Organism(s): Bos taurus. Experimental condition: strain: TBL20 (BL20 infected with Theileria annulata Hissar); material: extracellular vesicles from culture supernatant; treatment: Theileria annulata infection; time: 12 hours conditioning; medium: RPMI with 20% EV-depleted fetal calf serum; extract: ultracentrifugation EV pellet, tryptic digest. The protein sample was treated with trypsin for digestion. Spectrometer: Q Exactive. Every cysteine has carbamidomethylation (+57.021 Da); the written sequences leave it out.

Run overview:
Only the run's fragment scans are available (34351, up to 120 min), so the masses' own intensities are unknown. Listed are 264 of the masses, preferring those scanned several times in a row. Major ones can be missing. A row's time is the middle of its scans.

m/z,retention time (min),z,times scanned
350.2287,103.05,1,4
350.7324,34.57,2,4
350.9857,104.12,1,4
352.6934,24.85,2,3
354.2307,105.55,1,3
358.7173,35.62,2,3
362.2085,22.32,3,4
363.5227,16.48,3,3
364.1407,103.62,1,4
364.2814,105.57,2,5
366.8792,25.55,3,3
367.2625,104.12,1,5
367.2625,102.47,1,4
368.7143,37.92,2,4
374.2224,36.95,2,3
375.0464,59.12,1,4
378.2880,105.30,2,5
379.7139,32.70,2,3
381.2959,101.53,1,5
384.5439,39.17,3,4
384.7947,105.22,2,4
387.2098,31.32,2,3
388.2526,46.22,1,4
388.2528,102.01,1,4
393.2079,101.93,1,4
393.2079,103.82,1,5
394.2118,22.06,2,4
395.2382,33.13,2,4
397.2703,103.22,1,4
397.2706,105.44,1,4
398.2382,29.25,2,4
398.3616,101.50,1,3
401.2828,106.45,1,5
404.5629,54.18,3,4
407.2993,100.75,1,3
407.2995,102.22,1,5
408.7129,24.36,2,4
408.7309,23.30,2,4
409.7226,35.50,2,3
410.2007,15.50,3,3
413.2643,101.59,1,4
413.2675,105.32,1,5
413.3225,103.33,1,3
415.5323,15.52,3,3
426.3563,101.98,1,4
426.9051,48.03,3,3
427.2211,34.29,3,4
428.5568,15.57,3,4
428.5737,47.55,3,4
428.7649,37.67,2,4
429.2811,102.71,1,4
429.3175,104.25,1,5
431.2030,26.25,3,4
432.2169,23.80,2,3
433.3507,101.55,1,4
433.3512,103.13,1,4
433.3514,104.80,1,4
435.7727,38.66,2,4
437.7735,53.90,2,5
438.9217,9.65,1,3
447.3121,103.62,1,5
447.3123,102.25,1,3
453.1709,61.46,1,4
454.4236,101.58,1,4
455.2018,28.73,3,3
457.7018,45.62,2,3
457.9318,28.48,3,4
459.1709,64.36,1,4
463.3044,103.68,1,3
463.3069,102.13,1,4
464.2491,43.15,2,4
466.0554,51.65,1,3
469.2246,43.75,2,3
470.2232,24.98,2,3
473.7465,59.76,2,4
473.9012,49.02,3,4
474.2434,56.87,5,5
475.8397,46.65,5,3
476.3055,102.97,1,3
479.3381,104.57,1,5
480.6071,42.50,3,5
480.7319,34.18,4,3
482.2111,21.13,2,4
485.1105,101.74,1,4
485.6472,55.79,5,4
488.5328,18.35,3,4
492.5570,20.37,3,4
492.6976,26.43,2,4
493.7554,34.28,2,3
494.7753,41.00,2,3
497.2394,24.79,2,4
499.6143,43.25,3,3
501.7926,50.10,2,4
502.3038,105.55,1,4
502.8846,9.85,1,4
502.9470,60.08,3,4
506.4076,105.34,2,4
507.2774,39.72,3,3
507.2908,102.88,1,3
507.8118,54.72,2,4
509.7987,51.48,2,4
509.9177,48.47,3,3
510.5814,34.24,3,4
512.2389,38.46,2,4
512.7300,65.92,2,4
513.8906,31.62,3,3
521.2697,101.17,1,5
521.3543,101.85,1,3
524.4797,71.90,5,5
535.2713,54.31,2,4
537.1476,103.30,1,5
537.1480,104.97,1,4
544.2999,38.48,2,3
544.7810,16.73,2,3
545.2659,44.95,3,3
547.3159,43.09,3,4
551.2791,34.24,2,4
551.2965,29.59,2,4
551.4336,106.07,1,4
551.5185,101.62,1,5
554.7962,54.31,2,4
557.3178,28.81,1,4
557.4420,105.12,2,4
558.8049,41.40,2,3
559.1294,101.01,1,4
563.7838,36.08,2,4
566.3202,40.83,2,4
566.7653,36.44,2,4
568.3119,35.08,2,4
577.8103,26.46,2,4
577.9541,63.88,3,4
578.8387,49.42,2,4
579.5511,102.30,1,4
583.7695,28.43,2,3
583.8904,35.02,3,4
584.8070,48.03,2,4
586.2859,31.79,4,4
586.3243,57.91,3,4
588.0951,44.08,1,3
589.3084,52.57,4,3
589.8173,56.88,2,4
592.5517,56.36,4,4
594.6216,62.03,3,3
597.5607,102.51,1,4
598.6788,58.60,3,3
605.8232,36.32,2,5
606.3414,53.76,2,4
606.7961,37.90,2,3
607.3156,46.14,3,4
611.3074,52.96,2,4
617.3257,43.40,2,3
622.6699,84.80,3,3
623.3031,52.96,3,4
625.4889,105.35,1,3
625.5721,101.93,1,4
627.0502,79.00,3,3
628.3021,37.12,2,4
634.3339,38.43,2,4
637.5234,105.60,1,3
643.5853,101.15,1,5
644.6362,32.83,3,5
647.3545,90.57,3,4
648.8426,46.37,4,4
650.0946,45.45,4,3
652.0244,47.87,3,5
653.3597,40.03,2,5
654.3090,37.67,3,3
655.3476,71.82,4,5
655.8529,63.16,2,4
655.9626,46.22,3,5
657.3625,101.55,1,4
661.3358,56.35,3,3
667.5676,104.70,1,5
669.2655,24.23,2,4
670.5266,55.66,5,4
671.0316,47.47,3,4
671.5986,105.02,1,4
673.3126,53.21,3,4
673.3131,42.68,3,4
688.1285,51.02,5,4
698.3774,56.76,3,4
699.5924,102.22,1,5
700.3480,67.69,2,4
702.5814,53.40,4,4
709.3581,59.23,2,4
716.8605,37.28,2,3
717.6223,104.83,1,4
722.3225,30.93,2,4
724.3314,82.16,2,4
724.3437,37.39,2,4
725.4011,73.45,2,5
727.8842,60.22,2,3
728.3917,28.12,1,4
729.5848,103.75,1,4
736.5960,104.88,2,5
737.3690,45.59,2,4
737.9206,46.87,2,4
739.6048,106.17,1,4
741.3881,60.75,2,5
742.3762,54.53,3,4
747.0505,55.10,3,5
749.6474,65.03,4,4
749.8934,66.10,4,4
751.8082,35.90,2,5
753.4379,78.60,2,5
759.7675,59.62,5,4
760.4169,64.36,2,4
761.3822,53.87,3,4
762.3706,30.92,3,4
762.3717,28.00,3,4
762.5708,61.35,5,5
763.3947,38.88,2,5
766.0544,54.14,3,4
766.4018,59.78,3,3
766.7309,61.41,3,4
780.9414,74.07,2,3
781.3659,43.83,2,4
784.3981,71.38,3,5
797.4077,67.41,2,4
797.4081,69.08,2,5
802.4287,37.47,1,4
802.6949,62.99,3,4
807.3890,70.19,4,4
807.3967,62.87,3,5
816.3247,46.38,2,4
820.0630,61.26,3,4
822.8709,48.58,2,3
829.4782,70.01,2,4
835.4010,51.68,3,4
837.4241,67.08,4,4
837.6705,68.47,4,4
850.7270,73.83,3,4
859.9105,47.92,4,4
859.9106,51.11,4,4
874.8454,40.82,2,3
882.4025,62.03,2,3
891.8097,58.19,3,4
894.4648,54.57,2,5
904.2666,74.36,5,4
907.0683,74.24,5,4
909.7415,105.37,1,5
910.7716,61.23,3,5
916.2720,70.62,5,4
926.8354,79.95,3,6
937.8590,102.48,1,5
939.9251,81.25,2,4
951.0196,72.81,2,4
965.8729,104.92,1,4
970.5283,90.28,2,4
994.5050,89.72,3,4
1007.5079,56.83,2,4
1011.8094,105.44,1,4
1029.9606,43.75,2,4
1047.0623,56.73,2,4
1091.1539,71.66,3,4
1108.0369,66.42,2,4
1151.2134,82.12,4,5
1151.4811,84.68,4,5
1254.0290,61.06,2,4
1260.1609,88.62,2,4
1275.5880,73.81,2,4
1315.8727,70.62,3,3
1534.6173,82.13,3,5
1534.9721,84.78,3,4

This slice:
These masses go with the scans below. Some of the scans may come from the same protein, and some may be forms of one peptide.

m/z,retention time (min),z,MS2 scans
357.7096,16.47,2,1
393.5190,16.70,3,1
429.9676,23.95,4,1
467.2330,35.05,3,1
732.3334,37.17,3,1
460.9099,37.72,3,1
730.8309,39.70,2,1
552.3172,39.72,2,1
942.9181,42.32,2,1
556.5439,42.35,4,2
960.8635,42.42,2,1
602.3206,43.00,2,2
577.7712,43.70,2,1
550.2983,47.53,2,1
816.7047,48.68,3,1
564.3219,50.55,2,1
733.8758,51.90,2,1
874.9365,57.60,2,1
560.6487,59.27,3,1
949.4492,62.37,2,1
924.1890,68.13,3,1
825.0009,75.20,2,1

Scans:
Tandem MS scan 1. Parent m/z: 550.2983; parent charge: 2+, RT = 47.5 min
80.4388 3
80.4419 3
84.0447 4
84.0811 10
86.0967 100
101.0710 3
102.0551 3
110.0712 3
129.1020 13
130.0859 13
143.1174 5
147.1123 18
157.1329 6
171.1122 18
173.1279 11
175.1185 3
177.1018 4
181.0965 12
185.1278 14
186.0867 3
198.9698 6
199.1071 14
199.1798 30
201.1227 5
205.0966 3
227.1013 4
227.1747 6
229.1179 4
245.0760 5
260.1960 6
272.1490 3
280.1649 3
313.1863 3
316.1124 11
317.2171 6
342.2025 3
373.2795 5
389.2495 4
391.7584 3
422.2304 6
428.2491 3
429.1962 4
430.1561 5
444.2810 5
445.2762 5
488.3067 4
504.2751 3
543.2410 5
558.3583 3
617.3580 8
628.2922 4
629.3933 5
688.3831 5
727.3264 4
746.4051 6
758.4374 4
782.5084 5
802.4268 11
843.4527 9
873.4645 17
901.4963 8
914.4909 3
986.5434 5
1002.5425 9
Likeliest peptide: PTVNAEDLLK (high, 90%)
Identified fragments: 84.0447 [immonium E-18] | 84.0811 [immonium K-17] | 86.0967 [immonium L/I] | 102.0551 [immonium E] | 129.1020 [y1-18] | 130.0859 [y1-17] | 147.1123 [y1] | 171.1122 [a2] | 173.1279 [int TV-28] | 181.0965 [b2-18] | 186.0867 [int NA] | 199.1071 [b2] | 199.1798 [int LL-28] | 201.1227 [int TV] | 227.1747 [int LL] | 229.1179 [int DL] | 245.0760 [int ED] | 260.1960 [y2] | 280.1649 [b3-18] | 316.1124 [int AED] | 342.2025 [int DLL] | 373.2795 [y3] | 429.1962 [int AEDL] | 430.1561 [int NAED] | 488.3067 [y4] | 688.3831 [y6] | 727.3264 [b7] | 802.4268 [y7] | 901.4963 [y8] | 1002.5425 [y9]

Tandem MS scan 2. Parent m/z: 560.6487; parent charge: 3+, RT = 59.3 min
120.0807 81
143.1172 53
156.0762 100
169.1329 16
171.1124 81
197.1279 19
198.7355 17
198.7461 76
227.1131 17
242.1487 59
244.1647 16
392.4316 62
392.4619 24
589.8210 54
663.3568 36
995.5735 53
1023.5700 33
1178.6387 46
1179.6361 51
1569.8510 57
Likeliest peptide: VAALFPVLRPGGFQAH (high, 90%)
Identified fragments: 120.0807 [immonium F] | 143.1172 [a2] | 156.0762 [y1] | 169.1329 [int PV-28] | 171.1124 [b2] | 197.1279 [int PV] | 227.1131 [y2] | 242.1487 [b3] | 589.8210 [y11(2+)] | 663.3568 [y12(2+)] | 1178.6387 [y11] | 1179.6361 [y11 isotope]

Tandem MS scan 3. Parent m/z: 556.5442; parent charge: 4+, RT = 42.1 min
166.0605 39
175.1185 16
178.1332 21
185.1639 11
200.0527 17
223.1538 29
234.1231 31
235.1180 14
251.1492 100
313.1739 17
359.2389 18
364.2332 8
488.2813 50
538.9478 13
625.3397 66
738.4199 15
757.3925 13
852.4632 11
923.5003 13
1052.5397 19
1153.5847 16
Likeliest peptide: LHLGSTPHNLTEANIHELAR (very high, 99%)
Identified fragments: 175.1185 [y1] | 223.1538 [a2] | 235.1180 [int PH] | 251.1492 [b2] | 313.1739 [y5(2+)] | 359.2389 [y3] | 364.2332 [b3] | 488.2813 [y4] | 538.9478 [y14(3+)] | 625.3397 [y5] | 738.4199 [y6] | 852.4632 [y7] | 923.5003 [y8] | 1052.5397 [y9] | 1153.5847 [y10]

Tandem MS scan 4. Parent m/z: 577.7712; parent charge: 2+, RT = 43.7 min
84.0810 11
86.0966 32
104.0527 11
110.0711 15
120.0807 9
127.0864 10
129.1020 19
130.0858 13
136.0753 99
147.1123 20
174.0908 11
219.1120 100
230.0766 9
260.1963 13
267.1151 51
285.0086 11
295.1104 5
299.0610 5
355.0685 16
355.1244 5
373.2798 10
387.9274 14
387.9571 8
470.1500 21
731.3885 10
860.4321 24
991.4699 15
Likeliest peptide: YMEENDLLK (very high, 99%)
Identified fragments: 84.0810 [immonium K-17] | 86.0966 [immonium L/I] | 104.0527 [immonium M] | 129.1020 [y1-18] | 130.0858 [y1-17] | 136.0753 [immonium Y] | 147.1123 [y1] | 230.0766 [int ND] | 260.1963 [y2] | 267.1151 [a2] | 295.1104 [b2] | 373.2798 [y3] | 731.3885 [y6] | 860.4321 [y7] | 991.4699 [y8]

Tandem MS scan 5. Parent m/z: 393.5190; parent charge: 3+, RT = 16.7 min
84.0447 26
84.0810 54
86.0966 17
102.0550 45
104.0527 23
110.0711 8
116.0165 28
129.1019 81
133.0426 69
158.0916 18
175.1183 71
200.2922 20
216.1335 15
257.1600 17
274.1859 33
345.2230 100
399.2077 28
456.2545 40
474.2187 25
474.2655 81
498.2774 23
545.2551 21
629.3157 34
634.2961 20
Likeliest peptide: SKEEACEAVR (very high, 99%)
Identified fragments: 84.0447 [immonium E-18] | 84.0810 [immonium K-17] | 102.0550 [immonium E] | 133.0426 [immonium C(cam)] | 158.0916 [y1-17] | 175.1183 [y1] | 216.1335 [b2] | 257.1600 [y2-17] | 274.1859 [y2] | 345.2230 [y3] | 456.2545 [y4-18] | 474.2187 [b4] | 474.2655 [y4] | 545.2551 [b5] | 634.2961 [y5]

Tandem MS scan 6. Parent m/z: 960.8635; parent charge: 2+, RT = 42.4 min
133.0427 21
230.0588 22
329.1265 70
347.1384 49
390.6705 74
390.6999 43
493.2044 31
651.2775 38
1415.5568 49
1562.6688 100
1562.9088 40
Likeliest peptide: CSVCPDYDLCSACEGK (low, 60%); anything else (low, 40%)
Identified fragments: 133.0427 [a1] | 230.0588 [b2-18] | 329.1265 [b3-18] | 347.1384 [b3] | 493.2044 [y4] | 651.2775 [y6]

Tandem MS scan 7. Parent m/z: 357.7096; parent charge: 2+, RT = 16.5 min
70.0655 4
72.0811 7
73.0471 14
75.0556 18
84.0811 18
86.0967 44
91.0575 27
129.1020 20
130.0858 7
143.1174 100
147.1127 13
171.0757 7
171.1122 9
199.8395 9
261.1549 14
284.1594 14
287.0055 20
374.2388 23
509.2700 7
Likeliest peptide: none found

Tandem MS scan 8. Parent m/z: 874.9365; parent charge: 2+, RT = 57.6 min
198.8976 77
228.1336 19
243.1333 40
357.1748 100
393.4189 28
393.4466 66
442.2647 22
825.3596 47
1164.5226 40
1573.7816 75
Likeliest peptide: LENLVQQVSAEDFEK (low, 60%); anything else (low, 40%)
Identified fragments: 243.1333 [b2] | 357.1748 [b3] | 825.3596 [y7]

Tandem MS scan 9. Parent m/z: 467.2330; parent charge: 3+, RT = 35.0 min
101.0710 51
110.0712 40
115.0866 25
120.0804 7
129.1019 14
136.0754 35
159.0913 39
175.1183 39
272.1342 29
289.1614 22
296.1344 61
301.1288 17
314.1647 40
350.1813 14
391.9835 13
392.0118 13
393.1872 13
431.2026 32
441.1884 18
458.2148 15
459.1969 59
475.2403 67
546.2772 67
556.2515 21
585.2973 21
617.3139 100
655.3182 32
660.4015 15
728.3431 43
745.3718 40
Likeliest peptide: TGHYPVQAAWNR (very high, 99%)
Identified fragments: 101.0710 [immonium Q] | 110.0712 [immonium H] | 136.0754 [immonium Y] | 159.0913 [immonium W] | 175.1183 [y1] | 272.1342 [y2-17] | 289.1614 [y2] | 296.1344 [b3] | 301.1288 [int HY] | 431.2026 [a4] | 441.1884 [b4-18] | 458.2148 [y3-17] | 459.1969 [b4] | 475.2403 [y3] | 546.2772 [y4] | 556.2515 [b5] | 617.3139 [y5] | 655.3182 [b6] | 728.3431 [y6-17] | 745.3718 [y6]

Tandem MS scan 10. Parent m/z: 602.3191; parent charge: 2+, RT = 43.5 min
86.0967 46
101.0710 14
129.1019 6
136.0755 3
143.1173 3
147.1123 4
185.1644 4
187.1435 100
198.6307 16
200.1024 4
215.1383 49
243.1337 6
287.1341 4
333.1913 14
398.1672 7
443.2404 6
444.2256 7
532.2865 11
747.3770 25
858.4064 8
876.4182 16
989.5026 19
Likeliest peptide: TLLESQAQWK (very high, 99%)
Identified fragments: 86.0967 [immonium L/I] | 101.0710 [immonium Q] | 129.1019 [y1-18] | 147.1123 [y1] | 187.1435 [a2] | 200.1024 [int QA] | 215.1383 [b2] | 243.1337 [int LE] | 287.1341 [int SQA] | 333.1913 [y2] | 443.2404 [y3-18] | 444.2256 [y3-17] | 532.2865 [y4] | 747.3770 [y6] | 858.4064 [y7-18] | 876.4182 [y7] | 989.5026 [y8]

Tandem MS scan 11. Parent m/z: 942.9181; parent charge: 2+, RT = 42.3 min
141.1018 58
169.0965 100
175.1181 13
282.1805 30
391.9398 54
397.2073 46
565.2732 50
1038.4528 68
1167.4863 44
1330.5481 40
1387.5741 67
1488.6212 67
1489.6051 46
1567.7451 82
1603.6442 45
Likeliest peptide: PALDTGYETEQDTMASR (very high, 99%)
Identified fragments: 141.1018 [a2] | 169.0965 [b2] | 175.1181 [y1] | 282.1805 [b3] | 397.2073 [b4] | 565.2732 [y5] | 1038.4528 [y9] | 1167.4863 [y10] | 1330.5481 [y11] | 1387.5741 [y12] | 1488.6212 [y13] | 1603.6442 [y14]

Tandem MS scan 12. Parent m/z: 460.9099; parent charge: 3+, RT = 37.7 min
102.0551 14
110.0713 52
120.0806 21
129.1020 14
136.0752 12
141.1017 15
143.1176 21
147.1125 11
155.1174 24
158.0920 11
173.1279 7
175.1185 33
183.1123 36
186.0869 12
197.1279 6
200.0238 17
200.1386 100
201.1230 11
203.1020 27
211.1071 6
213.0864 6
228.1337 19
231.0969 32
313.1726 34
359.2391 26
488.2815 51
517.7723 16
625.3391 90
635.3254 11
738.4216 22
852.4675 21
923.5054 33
Compared with scan 3, this peptide measures about 842.44 Da lighter. The peaks in common include scan 3's y1, y3, y4, y5, y5(2+), y6, y7 and y8.
Likeliest peptide: NLTEANIHELAR (very high, 99%)
Identified fragments: 102.0551 [immonium E] | 110.0713 [immonium H] | 158.0920 [y1-17] | 175.1185 [y1] | 186.0869 [int AN] | 200.1386 [a2] | 203.1020 [int TE-28] | 211.1071 [b2-17] | 213.0864 [int TE-18] | 228.1337 [b2] | 231.0969 [int TE] | 313.1726 [y5(2+)] | 359.2391 [y3] | 488.2815 [y4] | 517.7723 [y9-18(2+)] | 625.3391 [y5] | 738.4216 [y6] | 852.4675 [y7] | 923.5054 [y8]

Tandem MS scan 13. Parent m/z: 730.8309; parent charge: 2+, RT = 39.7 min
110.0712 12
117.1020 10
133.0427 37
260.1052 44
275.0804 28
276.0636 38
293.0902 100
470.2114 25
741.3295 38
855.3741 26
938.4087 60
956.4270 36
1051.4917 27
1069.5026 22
Likeliest peptide: FNAHGDVNTIVCN (very high, 99%)
Identified fragments: 110.0712 [immonium H] | 133.0427 [immonium C(cam)] | 260.1052 [int VC] | 275.0804 [y2-18] | 276.0636 [y2-17] | 293.0902 [y2] | 470.2114 [b4] | 741.3295 [b7] | 855.3741 [b8] | 938.4087 [b9-18] | 956.4270 [b9] | 1051.4917 [b10-18] | 1069.5026 [b10]

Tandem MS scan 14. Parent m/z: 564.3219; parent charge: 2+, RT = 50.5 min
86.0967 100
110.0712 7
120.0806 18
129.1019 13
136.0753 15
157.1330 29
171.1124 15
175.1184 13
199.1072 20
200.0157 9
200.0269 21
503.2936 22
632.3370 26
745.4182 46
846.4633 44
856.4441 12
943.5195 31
Likeliest peptide: ALPTLESLQR (very high, 99%)
Identified fragments: 86.0967 [immonium L/I] | 157.1330 [a2] | 171.1124 [int PT-28] | 175.1184 [y1] | 199.1072 [int PT] | 503.2936 [y4] | 632.3370 [y5] | 745.4182 [y6] | 846.4633 [y7] | 943.5195 [y8]

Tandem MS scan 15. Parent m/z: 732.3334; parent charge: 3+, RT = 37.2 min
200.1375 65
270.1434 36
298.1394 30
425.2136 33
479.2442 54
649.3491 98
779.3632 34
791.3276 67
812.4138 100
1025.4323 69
Likeliest peptide: VSTHPQEMDAGTEYGLGSSTK (high, 90%)
Identified fragments: 270.1434 [b3-18] | 425.2136 [b4] | 479.2442 [y5] | 649.3491 [y7] | 779.3632 [b7] | 812.4138 [y8] | 1025.4323 [b9]

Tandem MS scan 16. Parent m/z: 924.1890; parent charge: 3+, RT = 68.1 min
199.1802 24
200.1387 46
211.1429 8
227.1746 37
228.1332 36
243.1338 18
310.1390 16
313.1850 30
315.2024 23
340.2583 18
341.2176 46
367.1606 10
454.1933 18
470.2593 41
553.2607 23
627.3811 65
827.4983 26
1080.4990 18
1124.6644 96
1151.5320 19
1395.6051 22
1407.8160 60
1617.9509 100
Likeliest peptide: NLLEISGPETVPLPSVPSISLPSKPAK (high, 90%)
Identified fragments: 199.1802 [int LL-28] | 200.1387 [a2] | 211.1429 [int PL] | 227.1746 [int LL] | 228.1332 [b2] | 243.1338 [int LE] | 313.1850 [int PSK] | 315.2024 [y3] | 341.2176 [b3] | 470.2593 [b4] | 627.3811 [y6] | 827.4983 [y8] | 1124.6644 [y11] | 1407.8160 [y14] | 1617.9509 [y16]

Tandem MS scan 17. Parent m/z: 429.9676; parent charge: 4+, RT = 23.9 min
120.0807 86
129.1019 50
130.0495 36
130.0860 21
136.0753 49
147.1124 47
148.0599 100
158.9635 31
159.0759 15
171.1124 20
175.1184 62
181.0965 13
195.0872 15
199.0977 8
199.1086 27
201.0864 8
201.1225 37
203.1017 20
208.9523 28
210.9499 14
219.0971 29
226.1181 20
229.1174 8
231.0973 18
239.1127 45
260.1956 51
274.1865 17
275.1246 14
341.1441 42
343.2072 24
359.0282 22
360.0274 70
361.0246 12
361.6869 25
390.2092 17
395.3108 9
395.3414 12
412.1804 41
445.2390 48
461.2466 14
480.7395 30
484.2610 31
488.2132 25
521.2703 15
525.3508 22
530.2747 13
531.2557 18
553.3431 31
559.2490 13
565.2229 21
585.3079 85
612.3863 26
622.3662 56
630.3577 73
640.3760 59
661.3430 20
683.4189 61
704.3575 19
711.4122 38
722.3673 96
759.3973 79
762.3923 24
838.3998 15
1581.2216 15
Likeliest peptide: FPQDAVVTHHTTAHR (very high, 99%)
Identified fragments: 120.0807 [immonium F] | 175.1184 [y1] | 341.1441 [int PQD] | 361.6869 [y6(2+)] | 412.1804 [int PQDA] | 480.7395 [y8(2+)] | 484.2610 [y4] | 488.2132 [b4] | 521.2703 [y9-18(2+)] | 530.2747 [y9(2+)] | 531.2557 [a5] | 559.2490 [b5] | 585.3079 [y5] | 704.3575 [y6-18] | 722.3673 [y6]
Probable co-eluting peptide: VSRPLSAE, 2+, precursor 429.74. Ions: 148.0599 [y1] | 219.0971 [y2] | 343.2072 [b3] | 553.3431 [b5] | 640.3760 [b6] | 711.4122 [b7] | 759.3973 [y7]

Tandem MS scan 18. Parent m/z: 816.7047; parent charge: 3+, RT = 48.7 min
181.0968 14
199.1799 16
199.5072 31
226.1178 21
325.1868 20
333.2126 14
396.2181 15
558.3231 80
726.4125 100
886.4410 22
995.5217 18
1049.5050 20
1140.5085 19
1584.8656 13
Likeliest peptide: LLEGDEGPNTGGMGAYCPAPQVSK (high, 90%)
Identified fragments: 199.1799 [a2] | 226.1178 [int PQ] | 325.1868 [int PQV] | 333.2126 [y3] | 558.3231 [y5] | 726.4125 [y7] | 886.4410 [y8] | 1049.5050 [y9] | 1140.5085 [b12]

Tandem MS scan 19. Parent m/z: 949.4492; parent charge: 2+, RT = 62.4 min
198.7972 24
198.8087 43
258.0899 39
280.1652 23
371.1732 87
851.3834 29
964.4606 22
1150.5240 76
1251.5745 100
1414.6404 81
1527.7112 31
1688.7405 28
Likeliest peptide: LPCLYTGEITTACWGR (high, 90%)
Identified fragments: 258.0899 [int PC] | 371.1732 [b3] | 851.3834 [y7] | 964.4606 [y8] | 1150.5240 [y10] | 1251.5745 [y11] | 1414.6404 [y12] | 1527.7112 [y13]

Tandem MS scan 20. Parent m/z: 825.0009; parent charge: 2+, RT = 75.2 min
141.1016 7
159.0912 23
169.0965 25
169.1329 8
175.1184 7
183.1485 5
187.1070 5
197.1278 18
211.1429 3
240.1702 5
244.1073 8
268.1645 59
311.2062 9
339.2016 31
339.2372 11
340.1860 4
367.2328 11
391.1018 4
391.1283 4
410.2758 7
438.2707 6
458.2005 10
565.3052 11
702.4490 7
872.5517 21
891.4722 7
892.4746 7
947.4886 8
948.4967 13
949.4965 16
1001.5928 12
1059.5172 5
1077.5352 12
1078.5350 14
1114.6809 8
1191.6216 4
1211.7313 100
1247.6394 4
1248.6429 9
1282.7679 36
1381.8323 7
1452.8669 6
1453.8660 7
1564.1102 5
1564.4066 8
Likeliest peptide: VPAVAPLEGLTVTLLR (very high, 99%)
Identified fragments: 141.1016 [int PA-28] | 169.0965 [int PA] | 169.1329 [a2] | 175.1184 [y1] | 183.1485 [int PL-28] | 197.1278 [b2] | 211.1429 [int PL] | 240.1702 [a3] | 268.1645 [b3] | 339.2016 [int PAVA] | 339.2372 [a4] | 340.1860 [int PLE] | 367.2328 [b4] | 410.2758 [a5] | 438.2707 [b5] | 702.4490 [y6] | 872.5517 [y8] | 1001.5928 [y9] | 1114.6809 [y10] | 1211.7313 [y11] | 1282.7679 [y12] | 1381.8323 [y13] | 1452.8669 [y14] | 1453.8660 [y14 isotope]

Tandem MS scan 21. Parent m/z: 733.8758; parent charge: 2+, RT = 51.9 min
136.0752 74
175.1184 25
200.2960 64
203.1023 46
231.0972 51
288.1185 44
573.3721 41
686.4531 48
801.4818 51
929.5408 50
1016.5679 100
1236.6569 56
Likeliest peptide: TEGYSGADISVIVR (very high, 99%)
Identified fragments: 136.0752 [immonium Y] | 175.1184 [y1] | 203.1023 [a2] | 231.0972 [b2] | 288.1185 [b3] | 573.3721 [y5] | 686.4531 [y6] | 801.4818 [y7] | 929.5408 [y9] | 1016.5679 [y10] | 1236.6569 [y12]

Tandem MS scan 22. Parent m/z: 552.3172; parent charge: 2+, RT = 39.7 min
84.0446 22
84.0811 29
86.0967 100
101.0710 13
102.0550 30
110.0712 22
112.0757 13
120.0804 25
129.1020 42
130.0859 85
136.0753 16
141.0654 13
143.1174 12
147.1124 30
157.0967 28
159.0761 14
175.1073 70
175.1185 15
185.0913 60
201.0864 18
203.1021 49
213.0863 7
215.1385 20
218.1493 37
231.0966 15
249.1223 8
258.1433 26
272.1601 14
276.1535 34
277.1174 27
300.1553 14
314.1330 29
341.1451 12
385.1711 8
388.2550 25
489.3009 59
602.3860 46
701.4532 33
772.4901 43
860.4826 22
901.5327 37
Likeliest peptide: TTEAVITGIAK (very high, 99%)
Identified fragments: 84.0446 [immonium E-18] | 84.0811 [immonium K-17] | 86.0967 [immonium L/I] | 102.0550 [immonium E] | 129.1020 [y1-18] | 130.0859 [y1-17] | 141.0654 [int TG-18] | 147.1124 [y1] | 159.0761 [int TG] | 175.1073 [a2] | 185.0913 [b2-18] | 201.0864 [int EA] | 203.1021 [b2] | 213.0863 [int TE-18] | 215.1385 [int IT] | 218.1493 [y2] | 231.0966 [int TE] | 272.1601 [int ITG] | 300.1553 [int EAV] | 314.1330 [b3-18] | 385.1711 [b4-18] | 388.2550 [y4] | 489.3009 [y5] | 602.3860 [y6] | 701.4532 [y7] | 772.4901 [y8] | 901.5327 [y9]

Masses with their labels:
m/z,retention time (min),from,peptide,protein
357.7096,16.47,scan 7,not assigned,-
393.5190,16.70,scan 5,SKEEACEAVR,GART
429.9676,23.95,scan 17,FPQDAVVTHHTTAHR,a variant or close relative of Intercellular adhesion molecule N-terminal domain-containing protein (A0A3Q1LWY8)
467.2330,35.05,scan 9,TGHYPVQAAWNR,Intercellular adhesion molecule N-terminal domain-containing protein (A0A3Q1LWY8)
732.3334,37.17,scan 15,VSTHPQEMDAGTEYGLGSSTK,TNIK
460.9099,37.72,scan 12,NLTEANIHELAR,VPS4A
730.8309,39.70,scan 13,FNAHGDVNTIVCN,LGALS1
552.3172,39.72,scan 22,TTEAVITGIAK,GART
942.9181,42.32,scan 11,PALDTGYETEQDTMASR,SEMA4D
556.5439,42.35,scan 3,LHLGSTPHNLTEANIHELAR,VPS4A
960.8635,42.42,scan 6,CSVCPDYDLCSACEGK (uncertain),"SQSTM1, if the peptide is right"
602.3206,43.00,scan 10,TLLESQAQWK,Intercellular adhesion molecule N-terminal domain-containing protein (A0A3Q1LWY8)
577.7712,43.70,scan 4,YMEENDLLK,BCAP31
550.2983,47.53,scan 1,PTVNAEDLLK,VPS4A
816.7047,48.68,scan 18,LLEGDEGPNTGGMGAYCPAPQVSK,GART
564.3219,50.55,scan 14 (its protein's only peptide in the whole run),ALPTLESLQR,INPP5D (rests on one peptide)
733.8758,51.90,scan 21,TEGYSGADISVIVR,VPS4A
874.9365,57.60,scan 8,LENLVQQVSAEDFEK (uncertain),"DOCK8, if the peptide is right"
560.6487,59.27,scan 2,VAALFPVLRPGGFQAH,SQSTM1
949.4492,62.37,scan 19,LPCLYTGEITTACWGR,Hepatitis A virus cellular receptor 1 (Q2KII3)
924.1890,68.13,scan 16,NLLEISGPETVPLPSVPSISLPSKPAK,CHMP4B
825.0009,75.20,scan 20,VPAVAPLEGLTVTLLR,Intercellular adhesion molecule N-terminal domain-containing protein (A0A3Q1LWY8)

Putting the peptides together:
- Scans 1, 3, 12 and 21: 4 peptides of vesicle-fusing ATPase (VPS4A, G3X8E2). These scans cover residues 305-324, 326-339 and 416-425 of its 437 residues.
- Scans 5, 18 and 22: 3 peptides of Trifunctional purine biosynthetic protein adenosine-3 (GART, Q59A32). These scans cover residues 163-172, 221-244 and 547-557 of its 1010 residues.
- Scans 9, 10, 17 and 20: 4 peptides of Intercellular adhesion molecule N-terminal domain-containing protein (LOC132342121, A0A3Q1LWY8) or of its close relatives.